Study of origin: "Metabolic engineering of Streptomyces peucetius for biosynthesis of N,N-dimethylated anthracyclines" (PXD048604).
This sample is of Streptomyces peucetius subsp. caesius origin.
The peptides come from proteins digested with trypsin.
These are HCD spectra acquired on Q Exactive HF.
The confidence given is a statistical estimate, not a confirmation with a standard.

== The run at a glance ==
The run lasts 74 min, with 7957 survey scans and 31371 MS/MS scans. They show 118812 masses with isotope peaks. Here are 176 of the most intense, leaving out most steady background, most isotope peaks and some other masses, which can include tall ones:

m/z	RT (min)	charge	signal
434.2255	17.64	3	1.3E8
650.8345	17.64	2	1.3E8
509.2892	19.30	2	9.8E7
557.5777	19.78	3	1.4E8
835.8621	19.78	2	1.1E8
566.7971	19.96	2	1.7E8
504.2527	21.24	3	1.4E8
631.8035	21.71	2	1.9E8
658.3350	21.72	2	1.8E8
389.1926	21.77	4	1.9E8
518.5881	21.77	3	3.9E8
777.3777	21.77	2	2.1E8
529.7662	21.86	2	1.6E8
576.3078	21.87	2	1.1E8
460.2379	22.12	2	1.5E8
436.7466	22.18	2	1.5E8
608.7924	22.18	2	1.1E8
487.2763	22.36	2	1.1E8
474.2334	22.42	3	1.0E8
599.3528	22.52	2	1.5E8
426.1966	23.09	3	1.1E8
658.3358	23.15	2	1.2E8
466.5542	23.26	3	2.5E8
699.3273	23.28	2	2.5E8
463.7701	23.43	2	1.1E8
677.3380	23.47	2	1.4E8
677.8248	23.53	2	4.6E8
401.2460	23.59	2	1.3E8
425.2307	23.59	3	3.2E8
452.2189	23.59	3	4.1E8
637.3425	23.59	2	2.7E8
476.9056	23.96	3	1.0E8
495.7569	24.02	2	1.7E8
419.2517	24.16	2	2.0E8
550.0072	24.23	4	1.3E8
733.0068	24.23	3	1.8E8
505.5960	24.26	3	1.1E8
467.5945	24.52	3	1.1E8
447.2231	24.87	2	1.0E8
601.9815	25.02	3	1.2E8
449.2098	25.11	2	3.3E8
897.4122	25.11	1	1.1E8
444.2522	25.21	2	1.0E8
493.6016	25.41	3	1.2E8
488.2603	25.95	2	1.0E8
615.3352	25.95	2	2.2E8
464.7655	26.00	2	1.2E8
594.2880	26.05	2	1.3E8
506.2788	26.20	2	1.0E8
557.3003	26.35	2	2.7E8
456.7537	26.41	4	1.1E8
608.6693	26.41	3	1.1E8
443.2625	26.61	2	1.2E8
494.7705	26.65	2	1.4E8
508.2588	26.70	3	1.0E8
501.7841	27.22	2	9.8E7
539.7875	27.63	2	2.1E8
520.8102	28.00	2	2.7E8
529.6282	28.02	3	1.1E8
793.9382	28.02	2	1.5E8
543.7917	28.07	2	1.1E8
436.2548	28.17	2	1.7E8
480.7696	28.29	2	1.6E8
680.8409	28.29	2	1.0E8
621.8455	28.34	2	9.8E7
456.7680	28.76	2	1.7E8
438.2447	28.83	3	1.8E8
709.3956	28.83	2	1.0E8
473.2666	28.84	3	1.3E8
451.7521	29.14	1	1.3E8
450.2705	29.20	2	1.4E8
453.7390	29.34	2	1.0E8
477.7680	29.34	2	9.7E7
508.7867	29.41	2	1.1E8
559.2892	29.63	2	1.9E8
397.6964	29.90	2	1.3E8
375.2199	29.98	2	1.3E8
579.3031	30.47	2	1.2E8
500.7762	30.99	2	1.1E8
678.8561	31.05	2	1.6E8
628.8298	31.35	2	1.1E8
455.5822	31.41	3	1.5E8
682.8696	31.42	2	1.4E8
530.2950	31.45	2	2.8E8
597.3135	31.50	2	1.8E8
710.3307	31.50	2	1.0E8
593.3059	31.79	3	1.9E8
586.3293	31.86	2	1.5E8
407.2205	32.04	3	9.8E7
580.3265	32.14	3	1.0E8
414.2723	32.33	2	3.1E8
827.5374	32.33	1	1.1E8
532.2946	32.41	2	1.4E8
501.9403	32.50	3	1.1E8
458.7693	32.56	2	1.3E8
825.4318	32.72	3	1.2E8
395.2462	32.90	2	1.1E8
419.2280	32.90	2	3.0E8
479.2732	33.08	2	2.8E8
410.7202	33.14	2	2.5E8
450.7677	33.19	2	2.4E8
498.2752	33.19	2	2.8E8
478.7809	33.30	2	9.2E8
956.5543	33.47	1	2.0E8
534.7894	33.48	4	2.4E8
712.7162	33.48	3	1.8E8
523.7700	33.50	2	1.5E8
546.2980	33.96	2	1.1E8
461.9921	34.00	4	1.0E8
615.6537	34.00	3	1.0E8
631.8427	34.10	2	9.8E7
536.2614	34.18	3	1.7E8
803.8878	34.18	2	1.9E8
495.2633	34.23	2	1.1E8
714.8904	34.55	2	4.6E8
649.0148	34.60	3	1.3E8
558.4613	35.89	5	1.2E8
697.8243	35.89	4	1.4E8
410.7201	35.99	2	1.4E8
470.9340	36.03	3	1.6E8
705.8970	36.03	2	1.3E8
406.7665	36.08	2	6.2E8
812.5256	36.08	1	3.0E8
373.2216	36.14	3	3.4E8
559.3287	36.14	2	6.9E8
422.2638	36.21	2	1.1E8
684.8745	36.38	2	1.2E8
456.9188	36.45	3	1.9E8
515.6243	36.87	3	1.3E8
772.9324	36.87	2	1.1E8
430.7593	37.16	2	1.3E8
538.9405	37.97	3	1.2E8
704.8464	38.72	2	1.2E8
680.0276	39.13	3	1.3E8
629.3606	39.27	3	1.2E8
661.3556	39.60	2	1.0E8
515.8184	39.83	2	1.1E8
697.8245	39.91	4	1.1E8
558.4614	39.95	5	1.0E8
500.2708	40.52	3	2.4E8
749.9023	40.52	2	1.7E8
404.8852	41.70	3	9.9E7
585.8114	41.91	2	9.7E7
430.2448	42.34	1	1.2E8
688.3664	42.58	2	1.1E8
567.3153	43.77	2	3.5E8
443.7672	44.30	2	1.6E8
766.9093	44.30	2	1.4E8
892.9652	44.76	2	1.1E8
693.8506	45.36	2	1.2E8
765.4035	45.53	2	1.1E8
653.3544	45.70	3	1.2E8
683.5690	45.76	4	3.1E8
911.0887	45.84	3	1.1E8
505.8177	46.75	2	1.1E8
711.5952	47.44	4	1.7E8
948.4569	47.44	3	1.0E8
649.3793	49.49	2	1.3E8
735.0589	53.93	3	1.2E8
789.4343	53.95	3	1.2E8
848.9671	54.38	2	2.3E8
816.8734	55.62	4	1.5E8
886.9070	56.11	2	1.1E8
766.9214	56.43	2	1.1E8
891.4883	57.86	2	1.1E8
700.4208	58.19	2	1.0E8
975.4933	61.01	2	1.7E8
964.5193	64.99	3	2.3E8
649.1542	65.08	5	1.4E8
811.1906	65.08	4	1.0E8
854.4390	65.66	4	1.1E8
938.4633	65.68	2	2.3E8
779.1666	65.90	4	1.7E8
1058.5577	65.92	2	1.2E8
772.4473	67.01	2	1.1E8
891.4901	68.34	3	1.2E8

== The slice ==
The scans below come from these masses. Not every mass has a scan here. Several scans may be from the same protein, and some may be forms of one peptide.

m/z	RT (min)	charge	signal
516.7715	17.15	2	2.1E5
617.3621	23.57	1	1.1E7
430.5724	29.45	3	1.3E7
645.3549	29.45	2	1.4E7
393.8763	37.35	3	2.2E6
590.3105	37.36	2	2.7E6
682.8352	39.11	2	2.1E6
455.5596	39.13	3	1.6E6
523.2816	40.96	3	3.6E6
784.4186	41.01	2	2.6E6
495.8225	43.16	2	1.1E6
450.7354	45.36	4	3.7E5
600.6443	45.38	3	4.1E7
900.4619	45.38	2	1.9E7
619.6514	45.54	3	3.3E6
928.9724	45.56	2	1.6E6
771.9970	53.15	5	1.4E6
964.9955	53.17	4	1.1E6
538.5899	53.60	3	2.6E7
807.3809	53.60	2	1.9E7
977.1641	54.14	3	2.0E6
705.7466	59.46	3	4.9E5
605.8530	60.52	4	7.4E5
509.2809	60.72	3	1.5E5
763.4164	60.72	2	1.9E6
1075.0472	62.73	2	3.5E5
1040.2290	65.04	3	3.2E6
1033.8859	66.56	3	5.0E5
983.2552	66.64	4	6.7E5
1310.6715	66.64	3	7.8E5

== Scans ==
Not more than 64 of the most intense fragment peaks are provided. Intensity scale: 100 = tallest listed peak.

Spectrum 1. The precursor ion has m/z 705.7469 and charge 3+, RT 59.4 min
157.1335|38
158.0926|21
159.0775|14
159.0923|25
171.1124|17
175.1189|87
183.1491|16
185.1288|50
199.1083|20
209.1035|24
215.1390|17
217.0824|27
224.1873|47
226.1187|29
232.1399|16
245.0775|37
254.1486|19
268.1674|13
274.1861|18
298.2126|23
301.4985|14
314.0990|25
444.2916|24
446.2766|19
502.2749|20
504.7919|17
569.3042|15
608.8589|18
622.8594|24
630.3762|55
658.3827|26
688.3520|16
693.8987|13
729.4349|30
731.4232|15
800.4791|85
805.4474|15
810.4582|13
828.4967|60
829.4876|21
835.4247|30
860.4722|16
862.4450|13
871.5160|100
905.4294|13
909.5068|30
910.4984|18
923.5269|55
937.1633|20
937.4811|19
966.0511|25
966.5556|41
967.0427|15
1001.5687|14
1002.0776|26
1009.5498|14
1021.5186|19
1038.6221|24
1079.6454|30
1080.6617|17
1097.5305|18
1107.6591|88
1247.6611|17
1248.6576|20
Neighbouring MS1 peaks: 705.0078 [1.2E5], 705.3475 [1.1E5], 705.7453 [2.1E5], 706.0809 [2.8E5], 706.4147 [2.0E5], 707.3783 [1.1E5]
Interpreted peaks:
175.1189: y1
274.1861: y2
444.2916: y4
630.3762: y5
729.4349: y6
800.4791: y7
871.5160: y8
504.7919: y9^2+
909.5068: y17^2+
966.0511: y18^2+
1001.5687: y19^2+
185.1288: b2
298.2126: b3
923.5269: b9
1107.6591: b11
622.8594: b12^2+
658.3827: b13^2+
693.8987: b14^2+
158.0926: y1-NH3
157.1335: a2
171.1124: internal AV
209.1035: internal AH
159.0923: imm. W
966.5556: y18^2+ isotope
1002.0776: y19^2+ isotope
Peptide matches:
1) LALVTRPGDLAHAAVWGLVR (almost certain, 99%)

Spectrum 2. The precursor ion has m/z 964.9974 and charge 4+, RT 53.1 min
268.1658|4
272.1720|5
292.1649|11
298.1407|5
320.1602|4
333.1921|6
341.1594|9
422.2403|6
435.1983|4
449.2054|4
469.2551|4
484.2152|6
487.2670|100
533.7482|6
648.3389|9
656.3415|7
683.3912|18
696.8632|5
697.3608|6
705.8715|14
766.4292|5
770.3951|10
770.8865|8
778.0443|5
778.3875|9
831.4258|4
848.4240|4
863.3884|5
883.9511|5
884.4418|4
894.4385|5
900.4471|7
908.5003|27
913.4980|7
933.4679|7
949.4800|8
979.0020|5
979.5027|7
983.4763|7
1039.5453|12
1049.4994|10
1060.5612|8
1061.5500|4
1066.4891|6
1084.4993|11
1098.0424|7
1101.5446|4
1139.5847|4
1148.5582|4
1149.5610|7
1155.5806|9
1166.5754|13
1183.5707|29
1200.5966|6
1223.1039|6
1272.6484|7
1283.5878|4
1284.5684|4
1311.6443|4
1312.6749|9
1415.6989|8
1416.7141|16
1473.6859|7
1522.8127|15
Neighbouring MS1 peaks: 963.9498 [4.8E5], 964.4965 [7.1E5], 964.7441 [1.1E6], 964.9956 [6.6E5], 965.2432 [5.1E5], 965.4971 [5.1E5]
Interpreted peaks:
333.1921: y2
487.2670: y4
683.3912: y6
908.5003: y8
1039.5453: y9
1312.6749: y12
1522.8127: y14
979.0020: y18^2+
1101.5446: y20^2+
848.4240: y23^3+
1084.4993: b10
1183.5707: b11
1311.6443: b12
656.3415: b12^2+
705.8715: b13^2+
770.3951: b14^2+
883.9511: b16^2+
949.4800: b17^2+
1098.0424: b20^2+
1166.5754: b21^2+
778.0443: b21^3+
1155.5806: b32^3+
469.2551: y4-H2O
648.3389: y12-NH3^2+
1149.5610: y21-NH3^2+
1066.4891: b10-H2O
533.7482: b10-H2O^2+
696.8632: b13-H2O^2+
697.3608: b13-NH3^2+
298.1407: internal PAE
341.1594: internal PGW
422.2403: internal PQPV
435.1983: internal PAEH
979.5027: y18^2+ isotope
Peptide matches:
1) VPNERDNASTVKVEINMPAEHPLSSVMPQPVPGWK with an M+3 precursor (almost certain, 99%)

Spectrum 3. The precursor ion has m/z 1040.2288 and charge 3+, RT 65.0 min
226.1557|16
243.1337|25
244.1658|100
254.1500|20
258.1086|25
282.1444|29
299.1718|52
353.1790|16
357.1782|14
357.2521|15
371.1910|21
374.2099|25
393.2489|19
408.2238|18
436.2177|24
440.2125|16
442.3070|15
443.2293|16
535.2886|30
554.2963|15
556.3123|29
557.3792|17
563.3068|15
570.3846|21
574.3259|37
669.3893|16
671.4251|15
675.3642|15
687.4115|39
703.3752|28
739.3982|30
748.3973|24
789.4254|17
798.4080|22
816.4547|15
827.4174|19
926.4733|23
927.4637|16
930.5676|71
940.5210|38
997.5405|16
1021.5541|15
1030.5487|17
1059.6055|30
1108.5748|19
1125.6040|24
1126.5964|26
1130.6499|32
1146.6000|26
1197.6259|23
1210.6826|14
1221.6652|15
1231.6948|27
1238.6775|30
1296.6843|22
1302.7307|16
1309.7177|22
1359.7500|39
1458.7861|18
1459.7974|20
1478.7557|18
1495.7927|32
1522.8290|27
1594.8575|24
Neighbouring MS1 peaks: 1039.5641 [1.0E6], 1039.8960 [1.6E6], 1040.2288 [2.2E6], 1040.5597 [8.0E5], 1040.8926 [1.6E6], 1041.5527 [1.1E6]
Interpreted peaks:
244.1658: y2
357.2521: y3
930.5676: y8
1059.6055: y9
1130.6499: y10
1231.6948: y11
1302.7307: y12
1359.7500: y13
1522.8290: y14
299.1718: b3
669.3893: b7
940.5210: b9
997.5405: b10
1125.6040: b11
563.3068: b11^2+
1238.6775: b12
1309.7177: b13
1495.7927: b15
748.3973: b15^2+
1594.8575: b16
226.1557: y2-H2O
282.1444: b3-NH3
353.1790: b4-NH3
440.2125: b5-NH3
1108.5748: b11-NH3
554.2963: b11-H2O^2+
1221.6652: b12-NH3
675.3642: b14-NH3^2+
1478.7557: b15-NH3
739.3982: b15-H2O^2+
789.4254: b16-NH3^2+
258.1086: internal AGE
357.1782: internal AGEV
371.1910: internal IAGE
374.2099: internal PLY
574.3259: internal PLYSL
687.4115: internal PLYSLI
Peptide matches:
1) QAVASLVDRGQIAGEVYGATAEPLYSLIPK with an M+2 precursor (almost certain, 98%)

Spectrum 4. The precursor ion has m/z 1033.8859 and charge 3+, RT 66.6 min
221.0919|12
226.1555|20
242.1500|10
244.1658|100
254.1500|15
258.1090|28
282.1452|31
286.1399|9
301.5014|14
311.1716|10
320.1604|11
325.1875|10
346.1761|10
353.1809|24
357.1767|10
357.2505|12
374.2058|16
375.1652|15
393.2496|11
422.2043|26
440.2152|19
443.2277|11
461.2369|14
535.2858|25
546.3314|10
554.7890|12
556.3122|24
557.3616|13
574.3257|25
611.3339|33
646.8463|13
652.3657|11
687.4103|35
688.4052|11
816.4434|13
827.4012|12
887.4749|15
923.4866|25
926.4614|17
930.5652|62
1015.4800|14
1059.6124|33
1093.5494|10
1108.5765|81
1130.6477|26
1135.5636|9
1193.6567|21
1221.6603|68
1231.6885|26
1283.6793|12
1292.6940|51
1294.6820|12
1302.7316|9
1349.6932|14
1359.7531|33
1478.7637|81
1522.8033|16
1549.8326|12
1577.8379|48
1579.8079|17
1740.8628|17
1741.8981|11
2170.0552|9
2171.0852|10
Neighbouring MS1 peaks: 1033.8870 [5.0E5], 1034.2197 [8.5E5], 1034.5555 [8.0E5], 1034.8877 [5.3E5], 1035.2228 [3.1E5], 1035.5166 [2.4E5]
Interpreted peaks:
244.1658: y2
357.2505: y3
557.3616: y5
930.5652: y8
1059.6124: y9
1130.6477: y10
1231.6885: y11
1302.7316: y12
1359.7531: y13
1522.8033: y14
282.1452: b3
353.1809: b4
440.2152: b5
652.3657: b7
923.4866: b9
1108.5765: b11
554.7890: b11^2+
1221.6603: b12
611.3339: b12^2+
1292.6940: b13
646.8463: b13^2+
1478.7637: b15
1577.8379: b16
1740.8628: b17
2170.0552: b22
226.1555: y2-H2O
422.2043: b5-H2O
535.2858: b6-H2O
926.4614: b19-NH3^2+
254.1500: a3
325.1875: a4
1193.6567: a12
1549.8326: a16
221.0919: internal YG
242.1500: internal QI
258.1090: internal AGE
286.1399: internal GEV
320.1604: internal VYG
357.1767: internal AGEV
374.2058: internal PLY
461.2369: internal PLYS
574.3257: internal PLYSL
687.4103: internal PLYSLI
Peptide matches:
1) (pyro)-QAVASLVDRGQIAGEVYGATAEPLYSLIPK (almost certain, 99%)

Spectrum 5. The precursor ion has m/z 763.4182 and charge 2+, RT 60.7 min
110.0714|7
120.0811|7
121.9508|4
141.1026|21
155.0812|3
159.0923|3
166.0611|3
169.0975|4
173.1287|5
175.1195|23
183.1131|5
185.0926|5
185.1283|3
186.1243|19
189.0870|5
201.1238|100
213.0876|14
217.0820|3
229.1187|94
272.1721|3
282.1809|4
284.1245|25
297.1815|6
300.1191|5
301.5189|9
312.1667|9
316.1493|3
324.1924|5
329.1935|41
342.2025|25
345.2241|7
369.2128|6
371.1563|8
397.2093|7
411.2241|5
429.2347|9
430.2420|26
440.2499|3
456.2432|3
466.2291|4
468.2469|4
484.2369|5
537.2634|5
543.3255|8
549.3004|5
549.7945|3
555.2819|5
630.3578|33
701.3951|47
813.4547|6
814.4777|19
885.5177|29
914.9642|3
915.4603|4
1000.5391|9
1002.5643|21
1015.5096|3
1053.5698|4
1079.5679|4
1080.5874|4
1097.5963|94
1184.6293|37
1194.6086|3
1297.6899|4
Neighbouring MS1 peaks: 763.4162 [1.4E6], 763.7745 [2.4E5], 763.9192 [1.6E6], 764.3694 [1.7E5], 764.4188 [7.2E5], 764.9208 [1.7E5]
Interpreted peaks:
175.1195: y1
329.1935: y3
430.2420: y4
543.3255: y5
630.3578: y6
701.3951: y7
814.4777: y8
885.5177: y9
1000.5391: y10
1097.5963: y11
549.3004: y11^2+
1184.6293: y12
229.1187: b2
342.2025: b3
429.2347: b4
312.1667: y3-NH3
324.1924: b3-H2O
411.2241: b4-H2O
201.1238: a2
155.0812: internal PG
185.0926: internal SP
185.1283: internal AL
213.0876: internal PD
284.1245: internal PDA
300.1191: internal SPD
369.2128: internal LTPG
371.1563: internal SPDA
397.2093: internal PDAL
468.2469: internal PDALA
555.2819: internal PDALAS
Peptide matches:
1) DLLSPDALASLTPGR (almost certain, 99%)

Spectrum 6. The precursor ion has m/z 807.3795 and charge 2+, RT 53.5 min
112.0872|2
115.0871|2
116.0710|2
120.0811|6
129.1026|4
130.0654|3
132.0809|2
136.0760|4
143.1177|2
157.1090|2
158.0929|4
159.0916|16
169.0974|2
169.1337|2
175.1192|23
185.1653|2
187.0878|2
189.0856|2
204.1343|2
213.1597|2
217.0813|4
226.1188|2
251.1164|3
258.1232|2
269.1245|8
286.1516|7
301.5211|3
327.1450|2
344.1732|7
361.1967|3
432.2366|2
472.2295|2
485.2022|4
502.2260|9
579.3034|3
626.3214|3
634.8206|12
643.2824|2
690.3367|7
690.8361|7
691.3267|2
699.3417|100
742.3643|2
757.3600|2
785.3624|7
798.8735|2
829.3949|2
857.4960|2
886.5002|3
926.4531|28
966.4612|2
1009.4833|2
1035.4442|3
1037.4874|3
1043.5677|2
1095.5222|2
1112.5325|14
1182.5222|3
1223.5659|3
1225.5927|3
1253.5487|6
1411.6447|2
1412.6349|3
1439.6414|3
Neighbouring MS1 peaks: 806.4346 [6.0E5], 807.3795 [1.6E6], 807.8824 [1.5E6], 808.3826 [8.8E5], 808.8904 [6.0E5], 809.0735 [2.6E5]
Interpreted peaks:
175.1192: y1
361.1967: y2
432.2366: y3
579.3034: y4
742.3643: y5
829.3949: y6
926.4531: y7
1112.5325: y8
634.8206: y9^2+
699.3417: y10^2+
217.0813: b2
502.2260: b4
785.3624: b6
1035.4442: b8
1182.5222: b9
1253.5487: b10
1439.6414: b11
157.1090: y1-H2O
158.0929: y1-NH3
344.1732: y2-NH3
690.3367: y10-H2O^2+
690.8361: y10-NH3^2+
485.2022: b4-NH3
189.0856: a2
757.3600: a6
1411.6447: a11
798.8735: precursor-NH3^2+
258.1232: internal AW
286.1516: internal ER
472.2295: internal ERW
112.0872: imm. R-NH3
120.0811: imm. F
136.0760: imm. Y
159.0916: imm. W
Peptide matches:
1) TDERWPSYFAWR (almost certain, 99%)

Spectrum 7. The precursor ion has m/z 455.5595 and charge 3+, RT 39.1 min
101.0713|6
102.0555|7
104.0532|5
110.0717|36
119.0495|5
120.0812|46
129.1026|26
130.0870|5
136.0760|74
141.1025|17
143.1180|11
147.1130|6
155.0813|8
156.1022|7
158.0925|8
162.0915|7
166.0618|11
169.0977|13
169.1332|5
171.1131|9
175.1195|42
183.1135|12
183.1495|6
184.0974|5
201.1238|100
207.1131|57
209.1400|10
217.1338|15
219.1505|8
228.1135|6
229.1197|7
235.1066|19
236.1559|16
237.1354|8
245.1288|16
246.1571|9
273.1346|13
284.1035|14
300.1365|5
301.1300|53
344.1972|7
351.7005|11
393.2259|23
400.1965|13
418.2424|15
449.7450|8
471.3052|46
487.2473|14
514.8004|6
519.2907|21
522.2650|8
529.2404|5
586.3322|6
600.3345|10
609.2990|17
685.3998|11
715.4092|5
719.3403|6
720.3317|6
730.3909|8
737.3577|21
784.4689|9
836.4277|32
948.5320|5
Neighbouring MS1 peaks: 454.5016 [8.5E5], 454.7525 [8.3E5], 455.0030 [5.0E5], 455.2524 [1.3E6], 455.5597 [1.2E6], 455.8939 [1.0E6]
Interpreted peaks:
175.1195: y1
246.1571: y2
393.2259: y3
522.2650: y4
609.2990: y5
737.3577: y6
836.4277: y7
487.2473: y8^2+
229.1197: b2
529.2404: b4
158.0925: y1-NH3
719.3403: y6-H2O
720.3317: y6-NH3
201.1238: a2
209.1400: internal HV-CO
237.1354: internal HV
273.1346: internal YH-CO
301.1300: internal YH
400.1965: internal YHV
101.0713: imm. Q
102.0555: imm. E
110.0717: imm. H
120.0812: imm. F
136.0760: imm. Y
Peptide matches:
1) DLYHVQSEFAR (almost certain, 99%)
Another precursor seems to contribute: YATPFVVDPAKR, 3+, precursor 455.25. Ions: b2 235.1066, y4 471.3052, y5 586.3322, y6 685.3998, y7 784.4689

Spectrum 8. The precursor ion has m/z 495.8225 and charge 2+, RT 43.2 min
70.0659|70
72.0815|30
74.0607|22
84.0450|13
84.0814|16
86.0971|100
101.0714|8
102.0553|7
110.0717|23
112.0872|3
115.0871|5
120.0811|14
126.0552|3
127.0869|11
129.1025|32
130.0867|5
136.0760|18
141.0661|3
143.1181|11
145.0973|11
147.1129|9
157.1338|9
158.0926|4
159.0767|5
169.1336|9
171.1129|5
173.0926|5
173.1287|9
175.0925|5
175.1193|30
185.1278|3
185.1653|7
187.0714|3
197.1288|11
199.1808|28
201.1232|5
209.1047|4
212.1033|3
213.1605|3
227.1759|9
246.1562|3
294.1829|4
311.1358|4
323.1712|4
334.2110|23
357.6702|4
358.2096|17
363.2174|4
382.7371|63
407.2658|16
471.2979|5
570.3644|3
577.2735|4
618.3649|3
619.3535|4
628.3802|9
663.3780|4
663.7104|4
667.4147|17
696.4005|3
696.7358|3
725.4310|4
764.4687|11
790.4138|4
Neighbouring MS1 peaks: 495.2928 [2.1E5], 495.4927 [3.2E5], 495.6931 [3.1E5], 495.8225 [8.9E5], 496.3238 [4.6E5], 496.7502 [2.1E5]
Interpreted peaks:
147.1129: y1
358.2096: y3
471.2979: y4
570.3644: y5
667.4147: y6
334.2110: y6^2+
764.4687: y7
382.7371: y7^2+
227.1759: b2
129.1025: y1-H2O
130.0867: y1-NH3
199.1808: a2
169.1336: internal PV-CO
185.1653: internal VL-CO
197.1288: internal PV
212.1033: internal PN
213.1605: internal VL
294.1829: internal PPV
407.2658: internal LPPV
618.3649: internal PPVLPN
70.0659: imm. P
72.0815: imm. V
84.0814: imm. K-NH3
86.0971: imm. L/I
Peptide matches:
1) LLPPVLPNK (almost certain, 99%)
Protein: Fumarylacetoacetate hydrolase family protein (OGH68_26255, A0ABY6IFZ2)

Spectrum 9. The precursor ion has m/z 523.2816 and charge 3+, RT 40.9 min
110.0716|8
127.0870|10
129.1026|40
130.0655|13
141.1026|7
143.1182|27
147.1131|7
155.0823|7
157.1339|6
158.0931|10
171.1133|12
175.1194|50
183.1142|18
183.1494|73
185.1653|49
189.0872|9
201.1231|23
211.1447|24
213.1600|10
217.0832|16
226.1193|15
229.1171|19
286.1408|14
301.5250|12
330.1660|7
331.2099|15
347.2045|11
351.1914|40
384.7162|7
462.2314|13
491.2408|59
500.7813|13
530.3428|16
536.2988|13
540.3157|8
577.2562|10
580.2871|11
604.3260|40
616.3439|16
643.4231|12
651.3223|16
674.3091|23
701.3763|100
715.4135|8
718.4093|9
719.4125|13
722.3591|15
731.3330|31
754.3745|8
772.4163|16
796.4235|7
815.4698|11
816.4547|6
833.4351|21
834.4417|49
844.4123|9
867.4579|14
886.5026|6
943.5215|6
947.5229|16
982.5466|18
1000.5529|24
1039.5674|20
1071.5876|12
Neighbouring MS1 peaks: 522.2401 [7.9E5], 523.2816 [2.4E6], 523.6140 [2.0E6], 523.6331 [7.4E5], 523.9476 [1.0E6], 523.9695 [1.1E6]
Interpreted peaks:
175.1194: y1
331.2099: y3
491.2408: y4
604.3260: y5
701.3763: y6
351.1914: y6^2+
772.4163: y7
982.5466: y9
1039.5674: y10
229.1171: b2
286.1408: b3
796.4235: b8
867.4579: b9
158.0931: y1-NH3
201.1231: a2
Peptide matches:
1) LDGDKGPLAPLC(cam)GVR (almost certain, 99%)
Another precursor seems to contribute: LVGDIAGGAGDLGGKLR, 3+, precursor 523.63. Ions: b2 213.1600, y5 530.3428, y6 643.4231, y8 815.4698, y11 1000.5529, y12 1071.5876

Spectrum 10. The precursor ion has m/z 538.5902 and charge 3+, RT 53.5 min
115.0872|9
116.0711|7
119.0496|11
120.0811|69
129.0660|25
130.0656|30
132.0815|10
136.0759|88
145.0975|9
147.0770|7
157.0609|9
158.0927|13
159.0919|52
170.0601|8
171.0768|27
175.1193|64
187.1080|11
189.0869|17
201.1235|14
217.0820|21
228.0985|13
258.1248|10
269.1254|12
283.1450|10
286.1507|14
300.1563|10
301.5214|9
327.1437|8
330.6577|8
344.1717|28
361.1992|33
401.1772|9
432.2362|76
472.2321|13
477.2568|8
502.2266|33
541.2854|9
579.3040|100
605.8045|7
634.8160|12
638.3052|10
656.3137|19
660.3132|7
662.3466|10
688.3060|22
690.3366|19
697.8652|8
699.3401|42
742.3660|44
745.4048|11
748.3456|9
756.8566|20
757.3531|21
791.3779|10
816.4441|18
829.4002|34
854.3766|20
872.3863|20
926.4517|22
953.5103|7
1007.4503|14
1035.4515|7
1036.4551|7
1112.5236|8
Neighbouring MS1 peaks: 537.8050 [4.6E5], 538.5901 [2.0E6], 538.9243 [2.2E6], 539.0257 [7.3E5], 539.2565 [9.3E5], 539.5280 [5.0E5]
Same neutral mass as scan 6, in a different charge state and at about the same time. Recurring here: scan 6's y3, y4, y5, y6, y7, y8, y9^2+ and y10^2+.
Interpreted peaks:
175.1193: y1
361.1992: y2
432.2362: y3
579.3040: y4
742.3660: y5
829.4002: y6
926.4517: y7
1112.5236: y8
634.8160: y9^2+
699.3401: y10^2+
756.8566: y11^2+
217.0820: b2
502.2266: b4
688.3060: b5
872.3863: b7
1035.4515: b8
158.0927: y1-NH3
344.1717: y2-NH3
690.3366: y10-H2O^2+
748.3456: y11-NH3^2+
854.3766: b7-H2O
189.0869: a2
660.3132: a5
258.1248: internal AW
286.1507: internal ER
401.1772: internal DER
472.2321: internal ERW
120.0811: imm. F
136.0759: imm. Y
159.0919: imm. W
757.3531: y11^2+ isotope
1036.4551: b8 isotope
Peptide matches:
1) TDERWPSYFAWR (almost certain, 99%)

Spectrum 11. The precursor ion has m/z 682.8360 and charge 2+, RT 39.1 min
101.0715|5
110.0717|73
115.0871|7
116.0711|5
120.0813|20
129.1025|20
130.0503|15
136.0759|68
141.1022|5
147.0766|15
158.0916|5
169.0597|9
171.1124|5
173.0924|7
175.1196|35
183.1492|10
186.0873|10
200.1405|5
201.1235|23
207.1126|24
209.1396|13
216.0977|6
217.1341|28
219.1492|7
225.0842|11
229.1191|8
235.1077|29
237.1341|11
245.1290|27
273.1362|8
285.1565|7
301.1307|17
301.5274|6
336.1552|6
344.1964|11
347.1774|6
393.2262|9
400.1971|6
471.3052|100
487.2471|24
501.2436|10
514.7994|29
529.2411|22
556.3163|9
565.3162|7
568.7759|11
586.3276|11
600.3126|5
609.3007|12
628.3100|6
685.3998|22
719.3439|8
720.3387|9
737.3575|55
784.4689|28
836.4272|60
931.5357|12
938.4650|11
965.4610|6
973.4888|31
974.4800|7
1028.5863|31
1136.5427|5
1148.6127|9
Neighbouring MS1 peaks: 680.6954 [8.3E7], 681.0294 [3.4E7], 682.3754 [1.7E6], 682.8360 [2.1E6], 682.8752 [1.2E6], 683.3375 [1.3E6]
The same neutral mass as scan 7, at another charge and at about the same time. Shared peaks include that scan's b2, b4, y1, y3, y5, y6, y7 and y8^2+.
Interpreted peaks:
175.1196: y1
393.2262: y3
609.3007: y5
737.3575: y6
836.4272: y7
973.4888: y8
487.2471: y8^2+
1136.5427: y9
568.7759: y9^2+
229.1191: b2
529.2411: b4
628.3100: b5
158.0916: y1-NH3
719.3439: y6-H2O
720.3387: y6-NH3
201.1235: a2
501.2436: a4
600.3126: a5
209.1396: internal HV-CO
216.0977: internal QS
237.1341: internal HV
273.1362: internal YH-CO
301.1307: internal YH
400.1971: internal YHV
101.0715: imm. Q
110.0717: imm. H
120.0813: imm. F
136.0759: imm. Y
Peptide matches:
1) DLYHVQSEFAR (almost certain, 99%)

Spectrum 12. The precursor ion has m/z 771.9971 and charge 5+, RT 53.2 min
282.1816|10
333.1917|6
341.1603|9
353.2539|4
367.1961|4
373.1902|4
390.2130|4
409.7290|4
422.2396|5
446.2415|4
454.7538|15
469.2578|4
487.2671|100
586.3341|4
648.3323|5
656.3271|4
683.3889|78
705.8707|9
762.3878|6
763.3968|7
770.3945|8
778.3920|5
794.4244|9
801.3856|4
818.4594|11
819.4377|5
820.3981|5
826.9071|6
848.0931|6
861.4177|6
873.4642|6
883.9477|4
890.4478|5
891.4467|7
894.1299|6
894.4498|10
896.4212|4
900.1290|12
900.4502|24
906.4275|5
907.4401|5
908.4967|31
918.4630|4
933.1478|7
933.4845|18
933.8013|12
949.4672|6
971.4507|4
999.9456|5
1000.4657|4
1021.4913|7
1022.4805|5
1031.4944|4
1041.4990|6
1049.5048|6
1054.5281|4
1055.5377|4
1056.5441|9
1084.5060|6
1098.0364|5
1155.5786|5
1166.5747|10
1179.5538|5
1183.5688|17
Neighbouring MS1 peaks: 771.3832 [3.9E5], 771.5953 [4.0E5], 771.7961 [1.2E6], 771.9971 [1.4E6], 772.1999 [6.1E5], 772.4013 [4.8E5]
Interpreted peaks:
333.1917: y2
390.2130: y3
487.2671: y4
586.3341: y5
683.3889: y6
908.4967: y8
454.7538: y8^2+
896.4212: b8
1084.5060: b10
1183.5688: b11
656.3271: b12^2+
705.8707: b13^2+
770.3945: b14^2+
883.9477: b16^2+
949.4672: b17^2+
1098.0364: b20^2+
1166.5747: b21^2+
848.0931: b23^3+
1155.5786: b32^3+
373.1902: y3-NH3
469.2578: y4-H2O
794.4244: y7-NH3
446.2415: y8-NH3^2+
648.3323: y12-NH3^2+
341.1603: internal PGW
422.2396: internal PQPV
Peptide matches:
1) VPNERDNASTVKVEINMPAEHPLSSVMPQPVPGWK with an M+2 precursor (almost certain, 99%)

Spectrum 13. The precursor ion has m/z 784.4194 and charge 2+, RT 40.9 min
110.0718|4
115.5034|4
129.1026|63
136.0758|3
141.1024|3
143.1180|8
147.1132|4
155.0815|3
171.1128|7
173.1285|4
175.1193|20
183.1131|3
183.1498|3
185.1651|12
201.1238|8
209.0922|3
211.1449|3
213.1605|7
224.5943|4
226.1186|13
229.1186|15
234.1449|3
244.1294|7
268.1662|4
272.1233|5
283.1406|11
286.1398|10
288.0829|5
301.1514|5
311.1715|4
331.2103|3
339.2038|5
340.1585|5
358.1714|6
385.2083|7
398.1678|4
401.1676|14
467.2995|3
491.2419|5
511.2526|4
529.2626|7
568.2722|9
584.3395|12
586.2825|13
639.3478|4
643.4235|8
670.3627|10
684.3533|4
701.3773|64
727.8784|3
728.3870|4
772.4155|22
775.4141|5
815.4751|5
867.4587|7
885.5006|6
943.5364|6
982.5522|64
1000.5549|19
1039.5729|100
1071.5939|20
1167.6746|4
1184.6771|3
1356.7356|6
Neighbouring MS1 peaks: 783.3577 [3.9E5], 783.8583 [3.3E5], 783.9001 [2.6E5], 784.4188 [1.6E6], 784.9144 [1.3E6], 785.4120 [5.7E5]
Same neutral mass as scan 9, in a different charge state and at about the same time. The peaks in common include scan 9's b9, y1, y3, y4, y6, y7, y9 and y10.
Interpreted peaks:
175.1193: y1
331.2103: y3
491.2419: y4
701.3773: y6
772.4155: y7
885.5006: y8
982.5522: y9
1039.5729: y10
1167.6746: y11
584.3395: y11^2+
670.3627: y13^2+
727.8784: y14^2+
229.1186: b2
286.1398: b3
401.1676: b4
529.2626: b5
586.2825: b6
867.4587: b9
684.3533: y6-NH3
511.2526: b5-H2O
568.2722: b6-H2O
201.1238: a2
775.4141: precursor-H2O^2+
155.0815: internal GP
183.1498: internal PL-CO
211.1449: internal PL
244.1294: internal DK
268.1662: internal GPL
288.0829: internal DGD
301.1514: internal GDK
339.2038: internal GPLA
358.1714: internal GDKG
Peptide matches:
1) LDGDKGPLAPLC(cam)GVR (almost certain, 99%)
Another precursor seems to contribute: LVGDIAGGAGDLGGKLR, 2+, precursor 784.95. Ions: b2 213.1605, b4 385.2083, y6 643.4235, y8 815.4751, y10 943.5364, y11 1000.5549, y12 1071.5939, y13 1184.6771

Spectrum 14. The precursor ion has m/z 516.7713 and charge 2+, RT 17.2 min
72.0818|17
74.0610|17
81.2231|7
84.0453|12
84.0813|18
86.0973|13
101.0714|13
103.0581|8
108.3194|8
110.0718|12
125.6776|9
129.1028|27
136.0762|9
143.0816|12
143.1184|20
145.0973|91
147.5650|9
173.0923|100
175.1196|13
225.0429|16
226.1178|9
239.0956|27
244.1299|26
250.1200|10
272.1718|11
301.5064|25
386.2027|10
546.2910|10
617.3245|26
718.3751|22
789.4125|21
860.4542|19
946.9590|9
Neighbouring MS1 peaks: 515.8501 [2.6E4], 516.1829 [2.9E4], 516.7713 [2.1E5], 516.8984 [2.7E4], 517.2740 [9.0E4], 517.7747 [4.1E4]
Interpreted peaks:
546.2910: y5
617.3245: y6
718.3751: y7
789.4125: y8
860.4542: y9
173.0923: b2
244.1299: b3
129.1028: y1-H2O
386.2027: y8-H2O^2+
226.1178: b3-H2O
74.0610: a1
145.0973: a2
143.0816: internal AA
84.0453: imm. E-H2O
84.0813: imm. K-NH3
101.0714: imm. Q
Peptide matches:
1) TAAATAEQAAK (almost certain, 99%)

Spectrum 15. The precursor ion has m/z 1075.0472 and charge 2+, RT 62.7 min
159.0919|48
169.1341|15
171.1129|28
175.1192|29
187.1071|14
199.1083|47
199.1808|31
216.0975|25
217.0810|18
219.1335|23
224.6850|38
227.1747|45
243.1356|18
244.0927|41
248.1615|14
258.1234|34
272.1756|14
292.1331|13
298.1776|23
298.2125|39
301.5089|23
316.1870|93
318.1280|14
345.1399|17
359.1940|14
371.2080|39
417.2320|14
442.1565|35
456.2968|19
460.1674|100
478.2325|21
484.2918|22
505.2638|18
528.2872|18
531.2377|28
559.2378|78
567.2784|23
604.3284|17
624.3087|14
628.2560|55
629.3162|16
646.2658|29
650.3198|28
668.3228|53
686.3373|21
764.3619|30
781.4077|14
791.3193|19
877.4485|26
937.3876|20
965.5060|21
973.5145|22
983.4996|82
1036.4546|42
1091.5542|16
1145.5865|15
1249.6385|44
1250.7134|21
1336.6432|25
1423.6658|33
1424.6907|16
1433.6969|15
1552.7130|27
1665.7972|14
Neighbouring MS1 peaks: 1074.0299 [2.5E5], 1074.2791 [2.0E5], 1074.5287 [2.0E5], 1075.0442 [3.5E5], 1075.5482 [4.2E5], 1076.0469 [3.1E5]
Interpreted peaks:
248.1615: y2
505.2638: y4
604.3284: y5
764.3619: y6
877.4485: y7
1091.5542: y9
1336.6432: y12
1423.6658: y13
1552.7130: y14
1665.7972: y15
227.1747: b2
298.2125: b3
484.2918: b4
359.1940: y3-H2O
199.1808: a2
456.2968: a4
371.2080: internal LAW
159.0919: imm. W
Peptide matches:
1) LLAWLESSGTDVLC(cam)VQETK (almost certain, 99%)

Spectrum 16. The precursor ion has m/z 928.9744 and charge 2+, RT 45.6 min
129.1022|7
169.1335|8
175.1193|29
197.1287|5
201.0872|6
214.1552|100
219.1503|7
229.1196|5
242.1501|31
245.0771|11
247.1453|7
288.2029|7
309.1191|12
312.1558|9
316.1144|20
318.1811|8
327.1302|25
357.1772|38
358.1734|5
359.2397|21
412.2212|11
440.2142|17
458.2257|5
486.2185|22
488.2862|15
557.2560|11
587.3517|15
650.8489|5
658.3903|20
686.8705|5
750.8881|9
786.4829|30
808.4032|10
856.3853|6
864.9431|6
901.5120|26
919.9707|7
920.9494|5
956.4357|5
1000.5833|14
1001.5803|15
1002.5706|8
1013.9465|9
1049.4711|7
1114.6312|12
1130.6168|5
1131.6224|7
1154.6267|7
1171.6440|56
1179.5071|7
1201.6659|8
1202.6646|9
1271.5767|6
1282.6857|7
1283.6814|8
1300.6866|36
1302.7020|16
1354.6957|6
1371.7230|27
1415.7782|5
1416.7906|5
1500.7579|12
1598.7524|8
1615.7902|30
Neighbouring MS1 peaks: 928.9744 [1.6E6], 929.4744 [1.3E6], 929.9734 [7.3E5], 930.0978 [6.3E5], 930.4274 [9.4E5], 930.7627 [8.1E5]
Interpreted peaks:
175.1193: y1
288.2029: y2
359.2397: y3
488.2862: y4
587.3517: y5
658.3903: y6
786.4829: y7
901.5120: y8
1000.5833: y9
1114.6312: y10
1171.6440: y11
1300.6866: y12
650.8489: y12^2+
1371.7230: y13
1500.7579: y14
750.8881: y14^2+
1615.7902: y15
808.4032: y15^2+
864.9431: y16^2+
242.1501: b2
357.1772: b3
486.2185: b4
557.2560: b5
956.4357: b9
1154.6267: y11-NH3
1282.6857: y12-H2O
1354.6957: y13-NH3
1598.7524: y15-NH3
214.1552: a2
458.2257: a4
919.9707: precursor-H2O^2+
201.0872: internal EA
229.1196: internal LD
245.0771: internal DE
316.1144: internal DEA
1001.5803: y9 isotope
1283.6814: y12-H2O isotope
Peptide matches:
1) (cam)-ALDEAEGNVDKAVEALR (highly likely, 90%)

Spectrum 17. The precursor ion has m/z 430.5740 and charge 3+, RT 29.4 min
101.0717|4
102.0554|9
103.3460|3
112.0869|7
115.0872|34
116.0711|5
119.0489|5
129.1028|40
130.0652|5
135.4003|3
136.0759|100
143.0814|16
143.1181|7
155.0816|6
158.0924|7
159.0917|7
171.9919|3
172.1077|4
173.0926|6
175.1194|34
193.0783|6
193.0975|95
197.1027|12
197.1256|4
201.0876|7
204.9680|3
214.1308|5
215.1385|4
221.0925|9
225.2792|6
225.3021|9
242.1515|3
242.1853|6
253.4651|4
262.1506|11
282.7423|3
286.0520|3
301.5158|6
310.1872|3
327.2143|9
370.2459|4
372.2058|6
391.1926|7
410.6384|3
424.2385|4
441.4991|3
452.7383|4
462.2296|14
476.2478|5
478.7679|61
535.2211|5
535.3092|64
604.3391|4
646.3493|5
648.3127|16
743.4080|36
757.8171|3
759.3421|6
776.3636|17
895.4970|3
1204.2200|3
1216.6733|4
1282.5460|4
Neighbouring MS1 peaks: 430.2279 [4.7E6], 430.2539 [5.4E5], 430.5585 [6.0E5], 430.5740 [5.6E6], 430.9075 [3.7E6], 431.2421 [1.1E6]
Interpreted peaks:
175.1194: y1
476.2478: y4
646.3493: y6
743.4080: y7
372.2058: y7^2+
478.7679: y9^2+
535.3092: y10^2+
221.0925: b2
158.0924: y1-NH3
193.0975: a2
155.0816: internal PG
173.0926: internal TA
201.0876: internal AE
214.1308: internal GR
215.1385: internal LT
327.2143: internal LGR
102.0554: imm. E
112.0869: imm. R-NH3
136.0759: imm. Y
Peptide matches:
1) GYLGRPGLTAER (highly likely, 90%)
Protein: Non-ribosomal peptide synthase/polyketide synthase (OGH68_27505, A0ABY6ICW0)

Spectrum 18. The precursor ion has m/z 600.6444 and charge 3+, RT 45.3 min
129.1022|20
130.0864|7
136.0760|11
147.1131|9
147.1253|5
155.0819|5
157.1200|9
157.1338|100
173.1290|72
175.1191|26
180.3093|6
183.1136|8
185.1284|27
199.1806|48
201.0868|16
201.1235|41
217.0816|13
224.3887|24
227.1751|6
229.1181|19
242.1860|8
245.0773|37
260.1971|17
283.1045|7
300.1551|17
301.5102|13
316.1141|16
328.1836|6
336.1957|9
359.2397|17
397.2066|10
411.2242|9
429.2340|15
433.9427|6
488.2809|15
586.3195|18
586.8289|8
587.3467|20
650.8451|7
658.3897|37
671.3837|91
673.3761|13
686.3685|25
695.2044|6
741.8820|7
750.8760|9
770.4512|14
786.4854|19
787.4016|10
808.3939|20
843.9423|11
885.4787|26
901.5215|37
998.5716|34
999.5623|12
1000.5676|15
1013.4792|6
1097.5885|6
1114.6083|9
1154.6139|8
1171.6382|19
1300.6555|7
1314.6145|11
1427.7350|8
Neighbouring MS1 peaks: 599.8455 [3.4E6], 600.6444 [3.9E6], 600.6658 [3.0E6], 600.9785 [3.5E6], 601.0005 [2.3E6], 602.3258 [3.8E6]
Against scan 16, the neutral mass is about 57.02 Da lighter. Shared peaks include that scan's y7, y8, y9, y10, y11, y12^2+, y14^2+ and y15^2+. Moved by the same mass: that scan's b2 to 185.1284, b3 to 300.1551.
Interpreted peaks:
175.1191: y1
359.2397: y3
488.2809: y4
587.3467: y5
658.3897: y6
786.4854: y7
901.5215: y8
1000.5676: y9
1114.6083: y10
1171.6382: y11
586.3195: y11^2+
650.8451: y12^2+
686.3685: y13^2+
750.8760: y14^2+
808.3939: y15^2+
185.1284: b2
300.1551: b3
1097.5885: y10-NH3
1154.6139: y11-NH3
741.8820: y14-H2O^2+
157.1338: a2
316.1141: internal DEA
Peptide matches:
1) ALDEAEGNVDKAVEALR (almost certain, 99%)

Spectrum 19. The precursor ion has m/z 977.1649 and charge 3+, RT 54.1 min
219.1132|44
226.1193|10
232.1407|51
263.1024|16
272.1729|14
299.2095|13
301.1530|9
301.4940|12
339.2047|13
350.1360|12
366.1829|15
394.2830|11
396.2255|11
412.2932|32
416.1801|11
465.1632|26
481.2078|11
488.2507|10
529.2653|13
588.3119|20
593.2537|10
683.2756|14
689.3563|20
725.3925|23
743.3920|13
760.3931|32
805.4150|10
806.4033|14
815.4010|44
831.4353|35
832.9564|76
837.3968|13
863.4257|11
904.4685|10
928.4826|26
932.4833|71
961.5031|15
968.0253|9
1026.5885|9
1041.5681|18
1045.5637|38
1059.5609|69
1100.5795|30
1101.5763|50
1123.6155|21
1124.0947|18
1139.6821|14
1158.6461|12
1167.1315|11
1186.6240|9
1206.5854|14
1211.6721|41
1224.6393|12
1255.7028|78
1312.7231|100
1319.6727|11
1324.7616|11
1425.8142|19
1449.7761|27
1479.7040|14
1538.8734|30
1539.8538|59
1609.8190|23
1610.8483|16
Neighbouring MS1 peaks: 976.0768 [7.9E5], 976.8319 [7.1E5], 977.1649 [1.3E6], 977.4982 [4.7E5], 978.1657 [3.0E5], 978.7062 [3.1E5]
Interpreted peaks:
232.1407: y2
588.3119: y6
689.3563: y7
760.3931: y8
831.4353: y9
932.4833: y10
1045.5637: y11
1158.6461: y12
1255.7028: y13
1312.7231: y14
1449.7761: y15
725.3925: y15^2+
1609.8190: y16
805.4150: y16^2+
961.5031: y19^2+
1059.5609: y21^2+
1123.6155: y22^2+
1224.6393: y24^2+
219.1132: b2
366.1829: b3
481.2078: b4
683.2756: b6
1206.5854: b11
1319.6727: b12
1479.7040: b13
837.3968: b15^2+
263.1024: internal FD
301.1530: internal AATG
350.1360: internal FDS
396.2255: internal PVAQ
465.1632: internal FDSD
Peptide matches:
1) AFFDSDKPVAQIC(cam)HGPLLTAATGGLEGR with an M+1 precursor (almost certain, 99%)

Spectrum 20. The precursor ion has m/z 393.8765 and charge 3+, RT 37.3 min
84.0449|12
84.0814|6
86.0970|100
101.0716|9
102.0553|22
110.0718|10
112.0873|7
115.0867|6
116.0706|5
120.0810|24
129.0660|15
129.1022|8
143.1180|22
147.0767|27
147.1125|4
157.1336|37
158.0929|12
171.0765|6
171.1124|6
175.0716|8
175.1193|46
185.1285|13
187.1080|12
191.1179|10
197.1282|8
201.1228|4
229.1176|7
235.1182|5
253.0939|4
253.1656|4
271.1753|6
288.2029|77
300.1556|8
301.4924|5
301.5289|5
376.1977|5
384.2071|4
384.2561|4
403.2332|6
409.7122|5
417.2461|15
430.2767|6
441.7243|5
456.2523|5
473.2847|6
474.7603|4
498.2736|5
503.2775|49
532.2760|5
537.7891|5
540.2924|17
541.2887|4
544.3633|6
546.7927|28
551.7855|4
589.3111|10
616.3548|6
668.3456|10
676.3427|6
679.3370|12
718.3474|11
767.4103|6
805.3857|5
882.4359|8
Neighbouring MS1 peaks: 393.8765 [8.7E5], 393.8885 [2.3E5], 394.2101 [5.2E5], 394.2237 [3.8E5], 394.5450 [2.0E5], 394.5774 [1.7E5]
Interpreted peaks:
175.1193: y1
288.2029: y2
417.2461: y3
532.2760: y4
679.3370: y5
503.2775: y8^2+
546.7927: y9^2+
175.0716: b2
158.0929: y1-NH3
271.1753: y2-NH3
409.7122: y6-NH3^2+
537.7891: y9-H2O^2+
147.0767: a2
143.1180: internal GL-CO
171.1124: internal GL
84.0449: imm. E-H2O
86.0970: imm. L/I
102.0553: imm. E
112.0873: imm. R-NH3
120.0810: imm. F
Peptide matches:
1) SSGLRFDELR (almost certain, 99%)

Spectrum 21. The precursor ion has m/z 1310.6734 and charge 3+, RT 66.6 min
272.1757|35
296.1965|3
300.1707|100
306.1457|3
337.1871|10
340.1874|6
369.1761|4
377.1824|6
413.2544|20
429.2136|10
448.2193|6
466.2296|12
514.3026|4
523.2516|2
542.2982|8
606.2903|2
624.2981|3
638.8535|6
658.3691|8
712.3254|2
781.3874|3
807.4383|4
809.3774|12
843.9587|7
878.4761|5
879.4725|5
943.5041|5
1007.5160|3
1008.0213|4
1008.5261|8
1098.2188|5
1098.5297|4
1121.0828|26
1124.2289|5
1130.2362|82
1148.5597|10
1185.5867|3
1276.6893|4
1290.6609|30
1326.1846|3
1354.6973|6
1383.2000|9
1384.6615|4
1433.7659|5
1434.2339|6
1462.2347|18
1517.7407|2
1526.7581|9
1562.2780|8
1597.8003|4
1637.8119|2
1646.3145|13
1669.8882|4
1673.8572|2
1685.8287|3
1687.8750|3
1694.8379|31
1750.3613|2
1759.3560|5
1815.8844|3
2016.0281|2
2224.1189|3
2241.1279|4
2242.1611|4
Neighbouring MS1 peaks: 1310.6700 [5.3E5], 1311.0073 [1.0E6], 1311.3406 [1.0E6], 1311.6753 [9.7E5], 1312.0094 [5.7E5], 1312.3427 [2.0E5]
Interpreted peaks:
658.3691: y5
1276.6893: y9
638.8535: y9^2+
843.9587: y13^2+
879.4725: y14^2+
943.5041: y15^2+
1008.0213: y16^2+
2241.1279: y18
1121.0828: y18^2+
1185.5867: y19^2+
1290.6609: y21^2+
1326.1846: y22^2+
1354.6973: y23^2+
1383.2000: y24^2+
1462.2347: y26^2+
1526.7581: y27^2+
1562.2780: y28^2+
1597.8003: y29^2+
1646.3145: y30^2+
1694.8379: y31^2+
1759.3560: y32^2+
1815.8844: y33^2+
300.1707: b2
413.2544: b3
542.2982: b4
807.4383: b7
878.4761: b8
1007.5160: b9
1669.8882: y13-NH3
2224.1189: y18-NH3
1517.7407: y27-H2O^2+
1637.8119: y30-NH3^2+
1685.8287: y31-H2O^2+
1750.3613: y32-H2O^2+
272.1757: a2
514.3026: a4
337.1871: internal PPAA
340.1874: internal IEP
369.1761: internal PAAE
429.2136: internal WIE
466.2296: internal PPAAE
523.2516: internal PPAAEG
1008.5261: y16^2+ isotope
Peptide matches:
1) LWIEPPAAEGTGGAPLEPEEQAPLAEWLYRPVWTR (almost certain, 99%)

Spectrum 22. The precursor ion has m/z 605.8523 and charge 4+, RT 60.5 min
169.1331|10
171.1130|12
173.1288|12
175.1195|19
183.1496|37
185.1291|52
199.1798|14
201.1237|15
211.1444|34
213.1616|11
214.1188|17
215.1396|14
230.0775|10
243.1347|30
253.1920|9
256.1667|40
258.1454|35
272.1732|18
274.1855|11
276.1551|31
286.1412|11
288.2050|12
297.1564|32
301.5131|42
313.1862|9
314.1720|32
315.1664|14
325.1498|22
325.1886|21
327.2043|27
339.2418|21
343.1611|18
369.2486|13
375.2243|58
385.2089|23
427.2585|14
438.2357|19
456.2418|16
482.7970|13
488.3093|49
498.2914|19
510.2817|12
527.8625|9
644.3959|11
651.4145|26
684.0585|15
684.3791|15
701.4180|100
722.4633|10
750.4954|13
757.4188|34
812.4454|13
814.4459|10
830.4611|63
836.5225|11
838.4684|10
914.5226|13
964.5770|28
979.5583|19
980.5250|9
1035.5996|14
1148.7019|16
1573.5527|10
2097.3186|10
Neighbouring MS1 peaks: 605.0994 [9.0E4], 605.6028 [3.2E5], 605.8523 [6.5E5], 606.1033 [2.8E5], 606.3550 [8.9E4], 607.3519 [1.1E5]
Interpreted peaks: nothing assigned
Peptide matches: not identified

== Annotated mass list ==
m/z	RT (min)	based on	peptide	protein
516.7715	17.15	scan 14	TAAATAEQAAK	-
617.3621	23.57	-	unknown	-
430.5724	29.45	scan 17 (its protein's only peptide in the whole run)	GYLGRPGLTAER	Non-ribosomal peptide synthase/polyketide synthase (A0ABY6ICW0) (rests on one peptide)
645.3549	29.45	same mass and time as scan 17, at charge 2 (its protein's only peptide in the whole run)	GYLGRPGLTAER	Non-ribosomal peptide synthase/polyketide synthase (A0ABY6ICW0) (rests on one peptide)
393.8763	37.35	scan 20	SSGLRFDELR	-
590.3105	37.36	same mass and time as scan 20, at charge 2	SSGLRFDELR	-
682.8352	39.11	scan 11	DLYHVQSEFAR	-
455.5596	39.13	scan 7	DLYHVQSEFAR	-
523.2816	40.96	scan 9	LDGDKGPLAPLC(cam)GVR	-
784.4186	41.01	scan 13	LDGDKGPLAPLC(cam)GVR	-
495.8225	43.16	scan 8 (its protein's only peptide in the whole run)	LLPPVLPNK	Fumarylacetoacetate hydrolase family protein (A0ABY6IFZ2) (rests on one peptide)
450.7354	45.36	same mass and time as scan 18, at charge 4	ALDEAEGNVDKAVEALR	-
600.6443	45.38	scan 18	ALDEAEGNVDKAVEALR	-
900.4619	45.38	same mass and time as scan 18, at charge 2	ALDEAEGNVDKAVEALR	-
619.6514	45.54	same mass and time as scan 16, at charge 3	(cam)-ALDEAEGNVDKAVEALR	-
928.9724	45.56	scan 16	(cam)-ALDEAEGNVDKAVEALR	-
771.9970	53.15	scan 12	VPNERDNASTVKVEINMPAEHPLSSVMPQPVPGWK with an M+2 precursor	-
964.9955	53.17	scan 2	VPNERDNASTVKVEINMPAEHPLSSVMPQPVPGWK with an M+3 precursor	-
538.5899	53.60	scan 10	TDERWPSYFAWR	-
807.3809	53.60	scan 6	TDERWPSYFAWR	-
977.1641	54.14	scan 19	AFFDSDKPVAQIC(cam)HGPLLTAATGGLEGR with an M+1 precursor	-
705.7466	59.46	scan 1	LALVTRPGDLAHAAVWGLVR	-
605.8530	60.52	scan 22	unknown	-
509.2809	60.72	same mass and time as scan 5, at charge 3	DLLSPDALASLTPGR	-
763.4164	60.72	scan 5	DLLSPDALASLTPGR	-
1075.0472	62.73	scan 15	LLAWLESSGTDVLC(cam)VQETK	-
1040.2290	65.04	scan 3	QAVASLVDRGQIAGEVYGATAEPLYSLIPK with an M+2 precursor	-
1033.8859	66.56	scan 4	(pyro)-QAVASLVDRGQIAGEVYGATAEPLYSLIPK	-
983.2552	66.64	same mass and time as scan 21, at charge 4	LWIEPPAAEGTGGAPLEPEEQAPLAEWLYRPVWTR	-
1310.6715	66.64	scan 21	LWIEPPAAEGTGGAPLEPEEQAPLAEWLYRPVWTR	-